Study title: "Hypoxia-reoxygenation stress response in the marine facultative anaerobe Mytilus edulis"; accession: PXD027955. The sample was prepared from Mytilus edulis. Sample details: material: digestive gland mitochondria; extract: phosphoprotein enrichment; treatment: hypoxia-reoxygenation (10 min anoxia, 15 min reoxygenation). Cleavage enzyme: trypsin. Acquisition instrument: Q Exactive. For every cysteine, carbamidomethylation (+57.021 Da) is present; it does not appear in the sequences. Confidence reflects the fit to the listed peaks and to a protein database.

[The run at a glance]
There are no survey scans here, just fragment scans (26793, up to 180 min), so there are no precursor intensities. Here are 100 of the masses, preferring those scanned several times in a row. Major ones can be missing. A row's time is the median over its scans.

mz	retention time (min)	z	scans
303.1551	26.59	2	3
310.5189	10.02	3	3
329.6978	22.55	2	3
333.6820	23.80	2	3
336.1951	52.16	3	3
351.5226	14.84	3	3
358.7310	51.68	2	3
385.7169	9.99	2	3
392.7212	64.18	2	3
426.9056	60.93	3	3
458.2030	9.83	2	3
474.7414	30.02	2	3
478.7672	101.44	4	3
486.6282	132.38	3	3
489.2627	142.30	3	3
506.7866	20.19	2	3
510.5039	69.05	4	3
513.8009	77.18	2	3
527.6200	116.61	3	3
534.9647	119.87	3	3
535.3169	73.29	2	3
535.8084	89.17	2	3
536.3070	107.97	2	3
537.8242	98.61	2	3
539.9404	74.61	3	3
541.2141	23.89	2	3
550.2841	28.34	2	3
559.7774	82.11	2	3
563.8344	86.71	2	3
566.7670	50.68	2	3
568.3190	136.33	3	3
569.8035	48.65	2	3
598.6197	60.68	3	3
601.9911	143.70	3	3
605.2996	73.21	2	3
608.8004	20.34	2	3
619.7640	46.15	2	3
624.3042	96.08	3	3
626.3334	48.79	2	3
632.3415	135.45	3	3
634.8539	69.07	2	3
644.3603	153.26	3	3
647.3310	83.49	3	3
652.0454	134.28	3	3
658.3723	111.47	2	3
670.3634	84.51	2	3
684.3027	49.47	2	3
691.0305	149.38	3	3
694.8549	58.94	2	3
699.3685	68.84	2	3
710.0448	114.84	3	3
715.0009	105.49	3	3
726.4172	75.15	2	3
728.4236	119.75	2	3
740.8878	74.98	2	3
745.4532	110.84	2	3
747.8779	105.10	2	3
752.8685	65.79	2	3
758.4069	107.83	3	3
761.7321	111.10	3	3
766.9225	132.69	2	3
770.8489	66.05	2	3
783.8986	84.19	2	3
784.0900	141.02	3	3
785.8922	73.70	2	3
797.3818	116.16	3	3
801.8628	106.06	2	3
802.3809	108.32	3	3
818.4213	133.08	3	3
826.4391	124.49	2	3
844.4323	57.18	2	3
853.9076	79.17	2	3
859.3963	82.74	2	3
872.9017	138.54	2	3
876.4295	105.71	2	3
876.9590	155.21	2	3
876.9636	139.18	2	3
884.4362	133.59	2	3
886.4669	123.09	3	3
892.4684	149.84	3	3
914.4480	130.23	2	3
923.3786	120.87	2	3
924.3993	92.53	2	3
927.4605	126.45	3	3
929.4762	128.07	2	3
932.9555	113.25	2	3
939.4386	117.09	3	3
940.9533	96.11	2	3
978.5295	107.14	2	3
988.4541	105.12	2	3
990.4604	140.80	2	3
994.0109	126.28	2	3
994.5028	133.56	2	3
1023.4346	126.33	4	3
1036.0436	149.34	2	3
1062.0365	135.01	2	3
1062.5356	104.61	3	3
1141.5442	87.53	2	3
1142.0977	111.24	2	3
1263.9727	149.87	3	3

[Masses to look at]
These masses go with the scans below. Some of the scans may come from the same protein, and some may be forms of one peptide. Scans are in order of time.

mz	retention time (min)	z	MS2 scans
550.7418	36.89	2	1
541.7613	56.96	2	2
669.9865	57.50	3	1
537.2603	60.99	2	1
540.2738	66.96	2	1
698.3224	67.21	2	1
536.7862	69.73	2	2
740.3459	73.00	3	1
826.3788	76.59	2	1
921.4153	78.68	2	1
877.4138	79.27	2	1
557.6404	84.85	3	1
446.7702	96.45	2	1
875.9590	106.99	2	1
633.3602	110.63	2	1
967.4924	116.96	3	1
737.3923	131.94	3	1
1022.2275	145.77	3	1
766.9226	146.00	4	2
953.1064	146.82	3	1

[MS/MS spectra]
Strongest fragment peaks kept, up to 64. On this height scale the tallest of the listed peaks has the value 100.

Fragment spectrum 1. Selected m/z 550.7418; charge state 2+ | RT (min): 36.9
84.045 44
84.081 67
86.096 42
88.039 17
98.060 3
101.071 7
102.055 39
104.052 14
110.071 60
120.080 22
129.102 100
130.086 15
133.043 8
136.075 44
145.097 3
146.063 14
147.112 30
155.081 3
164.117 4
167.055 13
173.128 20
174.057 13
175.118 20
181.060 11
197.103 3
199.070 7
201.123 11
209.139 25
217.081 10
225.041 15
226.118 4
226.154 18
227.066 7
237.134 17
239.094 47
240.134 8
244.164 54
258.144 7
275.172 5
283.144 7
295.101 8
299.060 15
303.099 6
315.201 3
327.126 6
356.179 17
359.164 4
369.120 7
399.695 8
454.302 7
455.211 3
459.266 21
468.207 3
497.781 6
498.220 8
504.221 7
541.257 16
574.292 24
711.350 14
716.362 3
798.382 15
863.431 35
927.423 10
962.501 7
Proposed sequence: [+42.0106]-MESHDGNLR
Reliability: secure, 99%
Runners-up: none found
Protein: Sialin (MEDL_56362, A0A8S3UEL9)
Identified fragments: {"imm. E-H2O": 84.045, "imm. L/I": 86.096, "imm. D": 88.039, "imm. E": 102.055, "imm. M": 104.052, "imm. H": 110.071, "a1": 146.063, "b1": 174.057, "y1": 175.118, "b2": 303.099, "y6++": 356.179, "y7++": 399.695, "y8-H2O++": 455.211, "y4": 459.266, "y5": 574.292, "y6": 711.350, "y7": 798.382, "y8": 927.423}

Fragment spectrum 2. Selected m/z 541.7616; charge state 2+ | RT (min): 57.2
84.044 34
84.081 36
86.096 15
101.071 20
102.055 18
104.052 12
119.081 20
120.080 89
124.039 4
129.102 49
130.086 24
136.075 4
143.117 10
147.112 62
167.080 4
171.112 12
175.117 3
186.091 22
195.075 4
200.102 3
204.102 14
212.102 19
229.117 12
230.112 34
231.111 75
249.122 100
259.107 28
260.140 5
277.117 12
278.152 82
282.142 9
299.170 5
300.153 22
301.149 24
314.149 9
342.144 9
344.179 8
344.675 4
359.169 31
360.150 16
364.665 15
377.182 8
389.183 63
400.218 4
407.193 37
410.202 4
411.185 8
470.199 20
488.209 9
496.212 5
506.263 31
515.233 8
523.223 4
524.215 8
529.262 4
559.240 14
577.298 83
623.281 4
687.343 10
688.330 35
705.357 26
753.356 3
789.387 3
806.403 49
Proposed sequence: EFTQAVEMK
Reliability: secure, 99%
Runners-up: none found
Protein: Prohibitin (MEDL_50108, A0A8S3U687)
Identified fragments: {"imm. E-H2O": 84.044, "imm. K-NH3": 84.081, "imm. Q": 101.071, "a1": 102.055, "imm. M": 104.052, "imm. F": 120.080, "y1-H2O": 129.102, "y1-NH3": 130.086, "internal-AV-CO": 143.117, "y1": 147.112, "internal-AV": 171.112, "internal-QA": 200.102, "internal-TQ-H2O": 212.102, "internal-VE": 229.117, "internal-TQ": 230.112, "a2": 249.122, "b2-H2O": 259.107, "y2-H2O": 260.140, "b2": 277.117, "y2": 278.152, "internal-AVE-H2O": 282.142, "internal-QAV": 299.170, "internal-AVE": 300.153, "internal-TQA": 301.149, "y6-H2O++": 344.179, "internal-FTQ-H2O": 359.169, "b3-H2O": 360.150, "internal-FTQ": 377.182, "y3-H2O": 389.183, "internal-TQAV": 400.218, "y3": 407.193, "b4-H2O": 488.209, "y4": 506.263, "y5": 577.298, "y6-H2O": 687.343, "y6-NH3": 688.330, "y6": 705.357, "y7": 806.403}

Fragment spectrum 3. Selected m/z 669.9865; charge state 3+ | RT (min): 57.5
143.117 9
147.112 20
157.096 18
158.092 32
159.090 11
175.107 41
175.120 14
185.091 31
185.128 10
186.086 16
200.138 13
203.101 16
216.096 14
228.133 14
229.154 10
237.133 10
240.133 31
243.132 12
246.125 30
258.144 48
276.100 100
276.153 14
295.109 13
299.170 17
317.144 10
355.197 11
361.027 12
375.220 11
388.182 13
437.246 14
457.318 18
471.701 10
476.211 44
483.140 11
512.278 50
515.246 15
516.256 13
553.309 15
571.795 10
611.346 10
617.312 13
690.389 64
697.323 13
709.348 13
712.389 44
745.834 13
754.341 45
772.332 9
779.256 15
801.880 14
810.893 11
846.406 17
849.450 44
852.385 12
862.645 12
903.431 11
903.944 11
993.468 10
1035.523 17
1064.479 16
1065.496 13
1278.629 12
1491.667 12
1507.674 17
Proposed sequence: TTNALNDDQWHTVHVEK
Reliability: secure, 99%
Runners-up: none found
Protein: CNTNAP2 (MEDL_49520, A0A8S3TT67)
Identified fragments: {"y1": 147.112, "internal-NA-CO": 158.092, "imm. W": 159.090, "a2": 175.107, "b2-H2O": 185.091, "internal-AL": 185.128, "internal-NA": 186.086, "internal-LN-CO": 200.138, "b2": 203.101, "internal-TN": 216.096, "internal-LN": 228.133, "internal-VH": 237.133, "y2-H2O": 258.144, "y2": 276.153, "internal-NAL": 299.170, "b3": 317.144, "y3": 375.220, "b4": 388.182, "internal-TVHV": 437.246, "y4": 512.278, "y5": 611.346, "y11++": 697.323, "y6": 712.389, "y12-NH3++": 745.834, "y12++": 754.341, "y13-H2O++": 801.880, "y13++": 810.893, "y14++": 846.406, "y7": 849.450, "y15++": 903.431, "y8": 1035.523, "y10": 1278.629, "y12": 1507.674}

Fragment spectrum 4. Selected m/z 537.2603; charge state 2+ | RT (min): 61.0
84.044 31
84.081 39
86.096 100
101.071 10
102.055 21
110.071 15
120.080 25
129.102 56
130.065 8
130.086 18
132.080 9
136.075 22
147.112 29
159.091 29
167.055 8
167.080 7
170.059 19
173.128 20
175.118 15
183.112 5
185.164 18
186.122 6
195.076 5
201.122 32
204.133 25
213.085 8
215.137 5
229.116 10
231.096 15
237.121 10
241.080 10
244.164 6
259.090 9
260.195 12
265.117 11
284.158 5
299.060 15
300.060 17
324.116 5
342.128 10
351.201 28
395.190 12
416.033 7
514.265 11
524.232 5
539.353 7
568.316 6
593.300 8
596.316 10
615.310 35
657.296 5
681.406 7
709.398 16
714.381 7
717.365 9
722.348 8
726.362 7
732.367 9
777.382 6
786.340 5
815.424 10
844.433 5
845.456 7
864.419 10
Proposed sequence: EETVTYFGK
Reliability: secure, 99%
Runners-up: none found
Protein: Essential for reactive oxygen species protein (MEDL_54999, A0A8S3UAG5)
Identified fragments: {"imm. E-H2O": 84.044, "imm. K-NH3": 84.081, "a1": 102.055, "imm. F": 120.080, "y1-H2O": 129.102, "y1-NH3": 130.086, "imm. Y": 136.075, "y1": 147.112, "y2-H2O": 186.122, "y2": 204.133, "a2": 231.096, "b2-H2O": 241.080, "b2": 259.090, "b3-H2O": 342.128, "y3": 351.201, "y4": 514.265, "y5": 615.310, "y6": 714.381, "y7": 815.424}

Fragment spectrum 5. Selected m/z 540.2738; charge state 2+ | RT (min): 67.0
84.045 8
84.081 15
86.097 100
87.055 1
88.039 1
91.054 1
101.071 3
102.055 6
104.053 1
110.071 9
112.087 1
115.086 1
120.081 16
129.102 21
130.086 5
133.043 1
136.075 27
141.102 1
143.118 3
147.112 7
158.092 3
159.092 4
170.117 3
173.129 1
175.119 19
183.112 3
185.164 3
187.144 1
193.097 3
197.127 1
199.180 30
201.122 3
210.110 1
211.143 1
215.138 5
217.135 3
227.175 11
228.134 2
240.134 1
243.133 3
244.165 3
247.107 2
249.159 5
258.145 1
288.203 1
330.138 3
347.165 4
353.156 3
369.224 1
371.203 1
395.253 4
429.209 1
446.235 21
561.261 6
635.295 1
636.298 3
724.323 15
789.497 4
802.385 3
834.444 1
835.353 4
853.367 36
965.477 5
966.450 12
Proposed sequence: ILEYDVGDR
Reliability: secure, 99%
Runners-up: none found
Protein: Teneurin-a (MEDL_68533, A0A8S3VRM1)
Identified fragments: {"imm. E-H2O": 84.045, "imm. L/I": 86.097, "imm. D": 88.039, "imm. E": 102.055, "imm. R-NH3": 112.087, "imm. Y": 136.075, "y1-NH3": 158.092, "y1": 175.119, "a2": 199.180, "internal-LE-CO": 215.138, "b2": 227.175, "internal-LE": 243.133, "y3-NH3": 330.138, "y3": 347.165, "y4-NH3": 429.209, "y4": 446.235, "y5": 561.261, "y6": 724.323, "y7-H2O": 835.353, "y7": 853.367, "y8": 966.450}

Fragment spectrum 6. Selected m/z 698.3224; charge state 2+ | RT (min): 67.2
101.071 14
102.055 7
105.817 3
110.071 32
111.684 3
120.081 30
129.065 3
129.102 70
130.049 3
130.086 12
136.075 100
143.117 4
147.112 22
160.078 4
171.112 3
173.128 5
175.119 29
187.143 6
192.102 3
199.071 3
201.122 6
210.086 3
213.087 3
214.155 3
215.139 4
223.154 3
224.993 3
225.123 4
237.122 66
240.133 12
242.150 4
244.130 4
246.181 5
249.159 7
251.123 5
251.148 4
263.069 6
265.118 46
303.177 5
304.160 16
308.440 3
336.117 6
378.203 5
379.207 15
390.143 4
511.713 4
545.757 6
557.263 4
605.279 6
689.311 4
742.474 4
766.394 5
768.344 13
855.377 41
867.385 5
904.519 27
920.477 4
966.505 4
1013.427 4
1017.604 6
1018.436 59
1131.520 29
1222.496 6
Proposed sequence: TYIYSYNQMGR
Reliability: secure, 99%
Runners-up: none found
Protein: Teneurin-a (MEDL_68533, A0A8S3VRM1)
Identified fragments: {"imm. Q": 101.071, "imm. Y": 136.075, "y1": 175.119, "a2": 237.122, "b2": 265.118, "b3": 378.203, "y9-H2O++": 557.263, "y5": 605.279, "prec-H2O++": 689.311, "y6": 768.344, "y7": 855.377, "y8": 1018.436, "y9": 1131.520}

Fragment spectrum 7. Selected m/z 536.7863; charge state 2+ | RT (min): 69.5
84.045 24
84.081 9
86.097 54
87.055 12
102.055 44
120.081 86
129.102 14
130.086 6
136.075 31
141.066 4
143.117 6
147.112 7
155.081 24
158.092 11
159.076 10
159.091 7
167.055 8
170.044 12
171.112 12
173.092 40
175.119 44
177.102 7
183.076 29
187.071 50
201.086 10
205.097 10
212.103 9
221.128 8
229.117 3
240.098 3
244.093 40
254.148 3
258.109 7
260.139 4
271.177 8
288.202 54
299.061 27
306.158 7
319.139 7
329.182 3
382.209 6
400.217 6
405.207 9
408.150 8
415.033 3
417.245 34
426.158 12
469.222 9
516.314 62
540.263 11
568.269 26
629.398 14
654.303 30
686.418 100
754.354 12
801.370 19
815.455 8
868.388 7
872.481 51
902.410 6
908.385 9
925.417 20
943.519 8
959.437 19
Proposed sequence: EAGEGLVELR
Reliability: secure, 99%
Runners-up: none found
Protein: Prohibitin (MEDL_50108, A0A8S3U687)
Identified fragments: {"imm. E-H2O": 84.045, "imm. L/I": 86.097, "a1": 102.055, "y1-NH3": 158.092, "internal-GE-CO": 159.076, "a2": 173.092, "y1": 175.119, "b2-H2O": 183.076, "internal-GE": 187.071, "b2": 201.086, "internal-VE": 229.117, "b3-H2O": 240.098, "internal-GEG": 244.093, "b3": 258.109, "y2-NH3": 271.177, "y2": 288.202, "y3-NH3": 400.217, "y3": 417.245, "b5-H2O": 426.158, "y4": 516.314, "y5": 629.398, "y6": 686.418, "y7": 815.455, "y8": 872.481, "y9": 943.519}
Likely co-fragmented peptide: LGTFNAYMR (2+), giving b2 171.112, y2 306.158, y3 469.222, y5 654.303, y6 801.370, y8 959.437

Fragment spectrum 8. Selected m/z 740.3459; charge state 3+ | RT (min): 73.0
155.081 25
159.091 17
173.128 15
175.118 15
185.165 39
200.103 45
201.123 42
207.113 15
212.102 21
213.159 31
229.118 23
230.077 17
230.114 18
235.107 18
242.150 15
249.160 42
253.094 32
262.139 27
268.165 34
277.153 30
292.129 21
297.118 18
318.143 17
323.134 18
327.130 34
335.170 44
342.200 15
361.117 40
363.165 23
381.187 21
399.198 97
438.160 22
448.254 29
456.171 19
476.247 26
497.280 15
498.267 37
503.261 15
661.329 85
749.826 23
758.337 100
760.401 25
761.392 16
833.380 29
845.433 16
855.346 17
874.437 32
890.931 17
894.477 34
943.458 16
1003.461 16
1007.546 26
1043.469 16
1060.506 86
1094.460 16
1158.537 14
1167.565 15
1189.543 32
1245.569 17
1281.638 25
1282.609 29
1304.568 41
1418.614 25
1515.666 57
Proposed sequence: AGAYLVEPNDEGENVYVHDK
Reliability: secure, 99%
Runners-up: none found
Protein: MRC (MEDL_28223, A0A8S3S7L2)
Identified fragments: {"internal-LV-CO": 185.165, "b3": 200.103, "internal-VE-CO": 201.123, "internal-AY-CO": 207.113, "internal-PN": 212.102, "internal-LV": 213.159, "internal-VE": 229.118, "internal-ND": 230.077, "internal-AY": 235.107, "internal-YL-CO": 249.160, "internal-HD": 253.094, "y2": 262.139, "internal-YL": 277.153, "internal-GAY": 292.129, "internal-PND": 327.130, "a4": 335.170, "internal-LVE": 342.200, "b4": 363.165, "y3-H2O": 381.187, "y3": 399.198, "a5": 448.254, "internal-EPND": 456.171, "b5": 476.247, "y4": 498.267, "y5": 661.329, "y13-NH3++": 749.826, "y13++": 758.337, "y6": 760.401, "y7": 874.437, "y9-NH3": 1043.469, "y9": 1060.506, "y10": 1189.543, "y11": 1304.568, "y12": 1418.614, "y13": 1515.666}

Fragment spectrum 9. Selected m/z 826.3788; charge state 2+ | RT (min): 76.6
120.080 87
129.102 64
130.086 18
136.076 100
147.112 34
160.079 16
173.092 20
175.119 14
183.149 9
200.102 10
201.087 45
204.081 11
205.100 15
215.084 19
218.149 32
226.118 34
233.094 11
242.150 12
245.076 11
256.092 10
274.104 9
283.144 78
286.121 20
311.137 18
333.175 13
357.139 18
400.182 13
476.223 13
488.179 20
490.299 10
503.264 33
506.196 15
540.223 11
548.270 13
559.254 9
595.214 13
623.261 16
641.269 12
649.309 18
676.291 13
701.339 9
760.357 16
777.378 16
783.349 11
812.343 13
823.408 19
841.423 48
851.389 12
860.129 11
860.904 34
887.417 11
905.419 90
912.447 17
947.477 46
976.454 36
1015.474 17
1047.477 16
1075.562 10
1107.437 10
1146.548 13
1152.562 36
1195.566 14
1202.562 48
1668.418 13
Proposed sequence: MTASDVAAPSAM[+15.9949]HTFV
Reliability: probable, 90%
Runners-up: none found
Protein: NRCAM (MEDL_24396, A0A8S3RU28)
Identified fragments: {"imm. F": 120.080, "a2": 205.100, "b2-H2O": 215.084, "b2": 233.094, "internal-VAA": 242.150, "internal-ASD-H2O": 256.092, "internal-ASD": 274.104, "b3-H2O": 286.121, "b5-H2O": 488.179, "y4": 503.264, "b5": 506.196, "internal-PSAM[+15.9949]H": 540.223, "internal-PSAM[+15.9949]HT": 641.269, "b7": 676.291, "y14-H2O++": 701.339, "y8-CH4SO": 841.423, "y8-H2O": 887.417, "y8": 905.419, "y9-CH4SO": 912.447, "y9": 976.454, "y10": 1047.477, "y11": 1146.548}

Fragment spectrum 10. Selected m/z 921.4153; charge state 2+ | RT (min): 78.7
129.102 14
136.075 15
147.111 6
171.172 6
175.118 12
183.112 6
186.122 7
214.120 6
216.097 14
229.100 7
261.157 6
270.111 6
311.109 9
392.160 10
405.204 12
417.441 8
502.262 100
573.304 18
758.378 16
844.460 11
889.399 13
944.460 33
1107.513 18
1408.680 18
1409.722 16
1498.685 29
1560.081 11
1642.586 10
Proposed sequence: TNQPMYYWGGAAPGSNK
Reliability: secure, 99%
Runners-up: none found
Protein: CNTNAP2 (MEDL_49520, A0A8S3TT67)
Identified fragments: {"y1-H2O": 129.102, "imm. Y": 136.075, "y1": 147.111, "b2": 216.097, "internal-PM": 229.100, "y2": 261.157, "y4": 405.204, "y5": 502.262, "y6": 573.304, "y9": 758.378, "y10": 944.460, "y11": 1107.513, "y14": 1498.685}

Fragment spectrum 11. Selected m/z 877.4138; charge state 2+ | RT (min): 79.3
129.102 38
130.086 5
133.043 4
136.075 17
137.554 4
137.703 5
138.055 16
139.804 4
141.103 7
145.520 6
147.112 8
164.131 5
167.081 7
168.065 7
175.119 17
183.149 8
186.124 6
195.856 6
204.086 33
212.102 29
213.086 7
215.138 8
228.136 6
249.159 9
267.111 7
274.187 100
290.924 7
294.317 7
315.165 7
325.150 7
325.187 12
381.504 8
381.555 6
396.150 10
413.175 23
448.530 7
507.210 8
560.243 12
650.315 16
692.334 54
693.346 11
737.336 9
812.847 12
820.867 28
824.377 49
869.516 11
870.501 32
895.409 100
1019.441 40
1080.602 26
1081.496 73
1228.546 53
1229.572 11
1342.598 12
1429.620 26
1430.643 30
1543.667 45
Proposed sequence: IPNSNFWASSSSSDVR
Reliability: secure, 99%
Runners-up: none found
Protein: CNTNAP2 (MEDL_49520, A0A8S3TT67)
Identified fragments: {"y1": 175.119, "a2": 183.149, "internal-PN": 212.102, "y2": 274.187, "b3": 325.187, "internal-PNSN": 413.175, "internal-PNSNF": 560.243, "y6": 650.315, "y7": 737.336, "y15++": 820.867, "y8": 824.377, "y9": 895.409, "y10": 1081.496, "y11": 1228.546, "y12": 1342.598, "y13": 1429.620, "y14": 1543.667}

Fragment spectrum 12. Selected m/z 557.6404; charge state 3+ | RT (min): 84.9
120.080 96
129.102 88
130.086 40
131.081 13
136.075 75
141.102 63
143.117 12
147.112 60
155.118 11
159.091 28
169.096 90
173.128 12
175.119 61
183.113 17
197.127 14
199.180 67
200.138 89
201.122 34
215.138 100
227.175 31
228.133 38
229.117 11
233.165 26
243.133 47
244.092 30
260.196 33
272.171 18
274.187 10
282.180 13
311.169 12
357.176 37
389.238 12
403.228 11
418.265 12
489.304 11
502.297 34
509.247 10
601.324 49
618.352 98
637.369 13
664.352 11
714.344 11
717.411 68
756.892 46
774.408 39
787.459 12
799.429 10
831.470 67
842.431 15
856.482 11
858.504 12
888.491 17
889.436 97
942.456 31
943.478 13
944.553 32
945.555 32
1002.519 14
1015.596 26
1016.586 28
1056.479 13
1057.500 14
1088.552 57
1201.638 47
Proposed sequence: LENILDDAGNKVEIK
Reliability: probable, 90%
Runners-up: none found
Protein: Teneurin-a (MEDL_68533, A0A8S3VRM1)
Identified fragments: {"y1-H2O": 129.102, "y1-NH3": 130.086, "y1": 147.112, "a2": 215.138, "b2": 243.133, "internal-DAG": 244.092, "y2": 260.196, "b3": 357.176, "y3": 389.238, "y11++": 601.324, "y7": 787.459, "y8": 858.504, "y10": 1088.552, "y11": 1201.638}

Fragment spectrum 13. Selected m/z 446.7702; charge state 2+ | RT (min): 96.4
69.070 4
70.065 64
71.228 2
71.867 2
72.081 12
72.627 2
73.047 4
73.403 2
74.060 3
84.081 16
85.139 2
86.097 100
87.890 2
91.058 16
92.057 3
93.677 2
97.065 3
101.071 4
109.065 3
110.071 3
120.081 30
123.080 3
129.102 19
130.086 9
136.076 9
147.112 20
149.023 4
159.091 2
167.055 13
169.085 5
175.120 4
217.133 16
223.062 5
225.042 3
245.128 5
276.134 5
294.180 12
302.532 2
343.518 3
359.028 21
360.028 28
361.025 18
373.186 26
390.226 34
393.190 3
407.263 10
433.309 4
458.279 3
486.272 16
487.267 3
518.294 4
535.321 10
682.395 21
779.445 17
Proposed sequence: IPFQLFK
Reliability: secure, 99%
Runners-up: none found
Protein: Ropporin-1,Ropporin-1-like protein (MEDL_39982, A0A8S3T4Z7)
Identified fragments: {"imm. P": 70.065, "imm. K-NH3": 84.081, "imm. L/I": 86.097, "imm. Q": 101.071, "imm. F": 120.081, "y1-H2O": 129.102, "y1-NH3": 130.086, "y1": 147.112, "internal-PF-CO": 217.133, "internal-PF": 245.128, "internal-FQ": 276.134, "y2": 294.180, "internal-PFQ": 373.186, "y6++": 390.226, "y3": 407.263, "a4": 458.279, "b4": 486.272, "y4-NH3": 518.294, "y4": 535.321, "y5": 682.395, "y6": 779.445}

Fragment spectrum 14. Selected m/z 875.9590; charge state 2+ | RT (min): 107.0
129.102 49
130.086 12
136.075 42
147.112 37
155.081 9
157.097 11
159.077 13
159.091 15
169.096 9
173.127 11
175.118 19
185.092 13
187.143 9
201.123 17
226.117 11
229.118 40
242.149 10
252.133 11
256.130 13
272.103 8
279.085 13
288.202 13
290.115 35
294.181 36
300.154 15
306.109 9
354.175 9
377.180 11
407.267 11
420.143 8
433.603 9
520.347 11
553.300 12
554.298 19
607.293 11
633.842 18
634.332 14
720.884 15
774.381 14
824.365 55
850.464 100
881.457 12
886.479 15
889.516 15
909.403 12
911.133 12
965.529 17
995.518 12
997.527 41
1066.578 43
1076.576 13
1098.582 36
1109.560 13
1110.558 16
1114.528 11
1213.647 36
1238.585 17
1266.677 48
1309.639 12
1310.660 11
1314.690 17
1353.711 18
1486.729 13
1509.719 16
Proposed sequence: IDAPSPATFPSIGSYVK at M+1
Reliability: secure, 99%
Runners-up: none found
Protein: CNTNAP2 (MEDL_49520, A0A8S3TT67)
Identified fragments: {"y1-H2O": 129.102, "y1-NH3": 130.086, "imm. Y": 136.075, "y1": 147.112, "a2": 201.123, "b2": 229.118, "internal-APS": 256.130, "b3": 300.154, "y5": 553.300, "y12++": 633.842, "y8": 850.464, "y9": 997.527, "y10": 1098.582, "y12": 1266.677, "y13": 1353.711, "b15-H2O": 1486.729}

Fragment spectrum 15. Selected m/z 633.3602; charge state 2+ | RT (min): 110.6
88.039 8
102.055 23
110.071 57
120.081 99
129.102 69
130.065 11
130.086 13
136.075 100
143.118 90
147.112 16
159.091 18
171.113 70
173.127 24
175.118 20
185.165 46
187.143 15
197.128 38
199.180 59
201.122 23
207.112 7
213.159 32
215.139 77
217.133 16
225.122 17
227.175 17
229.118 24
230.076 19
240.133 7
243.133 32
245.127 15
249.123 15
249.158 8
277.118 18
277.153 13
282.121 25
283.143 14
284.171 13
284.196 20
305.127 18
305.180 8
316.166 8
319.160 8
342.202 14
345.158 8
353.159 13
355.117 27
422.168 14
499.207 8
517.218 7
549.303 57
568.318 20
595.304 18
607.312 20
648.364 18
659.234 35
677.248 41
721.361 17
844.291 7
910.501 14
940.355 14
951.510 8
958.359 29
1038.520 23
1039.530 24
Proposed sequence: ELLYVVPFSAK
Reliability: probable, 90%
Runners-up: none found
Protein: CNOT1 (MEDL_61103, A0A8S3UUZ4)
Identified fragments: {"a1": 102.055, "imm. F": 120.081, "y1-H2O": 129.102, "y1-NH3": 130.086, "imm. Y": 136.075, "y1": 147.112, "y2-NH3": 201.122, "a2": 215.139, "b2-H2O": 225.122, "b2": 243.133, "y3": 305.180, "y5": 549.303, "y6": 648.364, "y8": 910.501}

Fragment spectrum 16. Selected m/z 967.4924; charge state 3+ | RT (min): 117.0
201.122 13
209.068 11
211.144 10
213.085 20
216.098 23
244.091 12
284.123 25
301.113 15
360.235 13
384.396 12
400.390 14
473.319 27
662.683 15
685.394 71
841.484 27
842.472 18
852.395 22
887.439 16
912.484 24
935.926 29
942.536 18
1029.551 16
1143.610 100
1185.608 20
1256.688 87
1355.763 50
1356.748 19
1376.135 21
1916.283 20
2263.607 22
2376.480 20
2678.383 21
Proposed sequence: EATGQDFVDNPDAALVINSTGVPDIGKR at M+1
Reliability: probable, 85%
Runners-up: none found
Protein: CNTNAP2 (MEDL_49520, A0A8S3TT67)
Identified fragments: {"internal-PD": 213.085, "internal-QD-CO": 216.098, "internal-QD": 244.091, "b3-H2O": 284.123, "internal-GQD": 301.113, "y3": 360.235, "y4": 473.319, "y6": 685.394, "y8": 841.484, "y9": 942.536, "y11": 1143.610, "y12": 1256.688, "y13": 1355.763}

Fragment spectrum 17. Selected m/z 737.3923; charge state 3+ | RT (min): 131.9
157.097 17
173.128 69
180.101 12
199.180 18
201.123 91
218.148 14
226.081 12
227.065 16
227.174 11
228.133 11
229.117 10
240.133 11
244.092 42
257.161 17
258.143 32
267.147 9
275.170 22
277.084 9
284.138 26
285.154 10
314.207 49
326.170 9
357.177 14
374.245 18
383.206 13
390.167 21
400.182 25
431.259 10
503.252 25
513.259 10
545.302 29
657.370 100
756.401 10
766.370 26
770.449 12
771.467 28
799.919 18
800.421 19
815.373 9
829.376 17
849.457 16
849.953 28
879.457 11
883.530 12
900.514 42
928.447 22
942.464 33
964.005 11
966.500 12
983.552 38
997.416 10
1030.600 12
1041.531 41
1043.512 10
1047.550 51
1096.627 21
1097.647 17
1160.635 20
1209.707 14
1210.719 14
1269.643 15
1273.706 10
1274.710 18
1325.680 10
Proposed sequence: GVQDIVSGEGTHFLIPWVQK
Reliability: secure, 99%
Runners-up: none found
Protein: Prohibitin (MEDL_50108, A0A8S3U687)
Identified fragments: {"b2": 157.097, "internal-GEG-H2O": 226.081, "internal-GEG": 244.092, "a3": 257.161, "y2-NH3": 258.143, "b3-H2O": 267.147, "y2": 275.170, "b3": 285.154, "internal-QDI": 357.177, "y3": 374.245, "internal-PWV": 383.206, "b4": 400.182, "b5": 513.259, "y5": 657.370, "b8": 756.401, "y6": 770.449, "y14++": 799.919, "y14++ 13C": 800.421, "y15++": 849.457, "y15++ 13C": 849.953, "y7": 883.530, "b10": 942.464, "y8": 1030.600, "b11": 1043.512}

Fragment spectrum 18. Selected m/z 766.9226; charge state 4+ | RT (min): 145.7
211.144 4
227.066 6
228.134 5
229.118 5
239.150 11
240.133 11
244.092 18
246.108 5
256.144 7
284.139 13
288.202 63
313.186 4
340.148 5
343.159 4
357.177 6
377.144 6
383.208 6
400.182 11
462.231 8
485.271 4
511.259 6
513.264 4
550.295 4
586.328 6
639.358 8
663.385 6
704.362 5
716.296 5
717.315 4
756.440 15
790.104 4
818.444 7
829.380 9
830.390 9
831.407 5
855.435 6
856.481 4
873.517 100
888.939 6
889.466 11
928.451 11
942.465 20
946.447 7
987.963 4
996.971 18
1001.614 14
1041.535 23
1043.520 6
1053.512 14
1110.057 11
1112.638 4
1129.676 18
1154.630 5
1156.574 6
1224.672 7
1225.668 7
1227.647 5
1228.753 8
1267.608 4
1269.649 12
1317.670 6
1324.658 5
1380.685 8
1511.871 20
Compared with scan 17, this peptide measures about 854.51 Da heavier. Shared peaks include scan 17's b4, b5, b10 and b11. Moved by the same mass: that scan's y2 to 1129.676 (y9 here), y3 to 1228.753 (y10 here), y5 to 1511.871 (y12 here).
Proposed sequence: GVQDIVSGEGTHFLIPWVQKPIIFDIR
Reliability: secure, 99%
Runners-up: none found
Protein: Prohibitin (MEDL_50108, A0A8S3U687)
Identified fragments: {"internal-IP": 211.144, "internal-VQ": 228.134, "internal-DI": 229.118, "internal-QD": 244.092, "internal-PW-CO": 256.144, "internal-PW": 284.139, "y2": 288.202, "internal-VQD": 343.159, "internal-QDI": 357.177, "internal-PWV": 383.208, "b4": 400.182, "a5": 485.271, "b5": 513.264, "y4": 550.295, "internal-PWVQK": 639.358, "y5": 663.385, "y12++": 756.440, "y21+++": 818.444, "y7-NH3": 856.481, "y7": 873.517, "b10": 942.465, "y8": 1001.614, "b11": 1043.520, "y9-NH3": 1112.638, "y9": 1129.676, "y10": 1228.753, "y12": 1511.871}

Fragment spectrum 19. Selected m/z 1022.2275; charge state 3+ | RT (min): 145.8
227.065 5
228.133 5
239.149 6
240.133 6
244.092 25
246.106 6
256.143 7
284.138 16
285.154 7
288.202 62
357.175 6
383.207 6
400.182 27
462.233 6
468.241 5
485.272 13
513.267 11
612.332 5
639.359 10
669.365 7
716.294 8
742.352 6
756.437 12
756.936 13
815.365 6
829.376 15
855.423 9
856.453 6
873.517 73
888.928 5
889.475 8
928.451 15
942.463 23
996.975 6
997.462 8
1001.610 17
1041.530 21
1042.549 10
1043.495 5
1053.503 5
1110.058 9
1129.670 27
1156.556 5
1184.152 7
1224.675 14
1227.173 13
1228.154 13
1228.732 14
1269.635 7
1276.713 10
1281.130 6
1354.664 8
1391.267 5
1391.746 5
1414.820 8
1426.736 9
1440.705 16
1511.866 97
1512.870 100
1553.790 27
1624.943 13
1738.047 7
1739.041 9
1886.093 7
The same neutral mass as scan 18, in a different charge state and at about the same time. Recurring here: scan 18's b5, y2, y7, y8, y9, y10, y12 and y12++.
Proposed sequence: GVQDIVSGEGTHFLIPWVQKPIIFDIR
Reliability: secure, 99%
Runners-up: none found
Protein: Prohibitin (MEDL_50108, A0A8S3U687)
Identified fragments: {"internal-VQ": 228.133, "internal-QD": 244.092, "internal-PW-CO": 256.143, "internal-PW": 284.138, "b3": 285.154, "y2": 288.202, "internal-QDI": 357.175, "internal-PWV": 383.207, "b4": 400.182, "a5": 485.272, "b5": 513.267, "b6": 612.332, "internal-PWVQK": 639.359, "y12++": 756.437, "y12++ 13C": 756.936, "y7": 873.517, "y8": 1001.610, "b11": 1043.495, "y9": 1129.670, "y21++": 1227.173, "y10": 1228.732, "y22++": 1276.713, "y11": 1414.820, "b14": 1440.705, "y12": 1511.866, "y12 13C": 1512.870, "b15": 1553.790, "y13": 1624.943, "y14": 1738.047, "y14 13C": 1739.041}

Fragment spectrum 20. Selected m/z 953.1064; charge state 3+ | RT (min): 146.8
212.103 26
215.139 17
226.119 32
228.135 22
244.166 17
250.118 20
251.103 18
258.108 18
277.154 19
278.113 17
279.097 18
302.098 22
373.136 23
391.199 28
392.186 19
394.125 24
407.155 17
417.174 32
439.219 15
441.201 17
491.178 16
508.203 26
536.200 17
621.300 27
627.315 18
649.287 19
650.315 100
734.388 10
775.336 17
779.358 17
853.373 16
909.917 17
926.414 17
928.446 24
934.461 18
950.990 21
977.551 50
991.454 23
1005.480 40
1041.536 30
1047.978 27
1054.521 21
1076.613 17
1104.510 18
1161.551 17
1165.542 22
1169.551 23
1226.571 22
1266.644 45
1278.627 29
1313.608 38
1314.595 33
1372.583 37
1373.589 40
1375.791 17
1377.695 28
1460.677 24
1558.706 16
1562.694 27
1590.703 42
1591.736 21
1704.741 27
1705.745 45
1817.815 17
Proposed sequence: AADDYLLNYLDEFSGDKFEPNYEK at M+1
Reliability: secure, 99%
Runners-up: none found
Protein: TLDc domain-containing protein (MEDL_64885, A0A8S3V5Q3)
Identified fragments: {"b3": 258.108, "internal-ADD": 302.098, "b4": 373.136, "internal-LNY": 391.199, "internal-DDY": 394.125, "internal-NYE": 407.155, "y3": 439.219, "a5": 508.203, "b5": 536.200, "b6": 649.287, "y5": 650.315, "y6": 779.358, "y17++": 1047.978, "y8": 1054.521, "y18++": 1104.510, "y9": 1169.551, "y10": 1226.571, "y11": 1313.608, "y12": 1460.677, "y14": 1704.741, "y14 13C": 1705.745, "y15": 1817.815}

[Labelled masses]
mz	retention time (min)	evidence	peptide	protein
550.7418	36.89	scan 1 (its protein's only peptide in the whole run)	[+42.0106]-MESHDGNLR	Sialin (A0A8S3UEL9) (rests on one peptide)
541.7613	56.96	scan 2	EFTQAVEMK	Prohibitin (A0A8S3U687)
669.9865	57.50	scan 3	TTNALNDDQWHTVHVEK	CNTNAP2 (A0A8S3TT67)
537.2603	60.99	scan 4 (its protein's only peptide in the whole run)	EETVTYFGK	Essential for reactive oxygen species protein (A0A8S3UAG5) (rests on one peptide)
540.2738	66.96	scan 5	ILEYDVGDR	Teneurin-a (A0A8S3VRM1)
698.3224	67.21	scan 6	TYIYSYNQMGR	Teneurin-a (A0A8S3VRM1)
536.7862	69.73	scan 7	EAGEGLVELR	Prohibitin (A0A8S3U687)
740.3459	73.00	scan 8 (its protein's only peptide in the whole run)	AGAYLVEPNDEGENVYVHDK	MRC (A0A8S3S7L2) (rests on one peptide)
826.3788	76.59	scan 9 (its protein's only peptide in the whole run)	MTASDVAAPSAM[+15.9949]HTFV	NRCAM (A0A8S3RU28) (rests on one peptide)
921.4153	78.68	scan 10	TNQPMYYWGGAAPGSNK	CNTNAP2 (A0A8S3TT67)
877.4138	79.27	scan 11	IPNSNFWASSSSSDVR	CNTNAP2 (A0A8S3TT67)
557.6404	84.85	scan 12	LENILDDAGNKVEIK	Teneurin-a (A0A8S3VRM1)
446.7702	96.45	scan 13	IPFQLFK	Ropporin-1,Ropporin-1-like protein (A0A8S3T4Z7)
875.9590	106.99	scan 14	IDAPSPATFPSIGSYVK at M+1	CNTNAP2 (A0A8S3TT67)
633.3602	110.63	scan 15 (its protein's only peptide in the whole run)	ELLYVVPFSAK	CNOT1 (A0A8S3UUZ4) (rests on one peptide)
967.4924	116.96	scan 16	EATGQDFVDNPDAALVINSTGVPDIGKR at M+1	CNTNAP2 (A0A8S3TT67)
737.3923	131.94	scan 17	GVQDIVSGEGTHFLIPWVQK	Prohibitin (A0A8S3U687)
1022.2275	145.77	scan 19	GVQDIVSGEGTHFLIPWVQKPIIFDIR	Prohibitin (A0A8S3U687)
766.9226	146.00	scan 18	GVQDIVSGEGTHFLIPWVQKPIIFDIR	Prohibitin (A0A8S3U687)
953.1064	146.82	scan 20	AADDYLLNYLDEFSGDKFEPNYEK at M+1	TLDc domain-containing protein (A0A8S3V5Q3)

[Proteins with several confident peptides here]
- Scans 2, 7, 17, 18 and 19: 4 peptides of Prohibitin (MEDL_50108, A0A8S3U687). These scans cover residues 42-68, 176-184 and 213-222 of its 255 residues.
- Scans 3, 10, 11, 14 and 16: 5 peptides of CNTNAP2 (MEDL_49520, A0A8S3TT67). These scans cover residues 50-65, 376-392, 723-739, 887-903 and 1282-1309 of its 1314 residues.
- Scans 5, 6 and 12: 3 peptides of Teneurin-a (MEDL_68533, A0A8S3VRM1). These scans cover residues 1612-1626, 1686-1696 and 2264-2272 of its 2783 residues.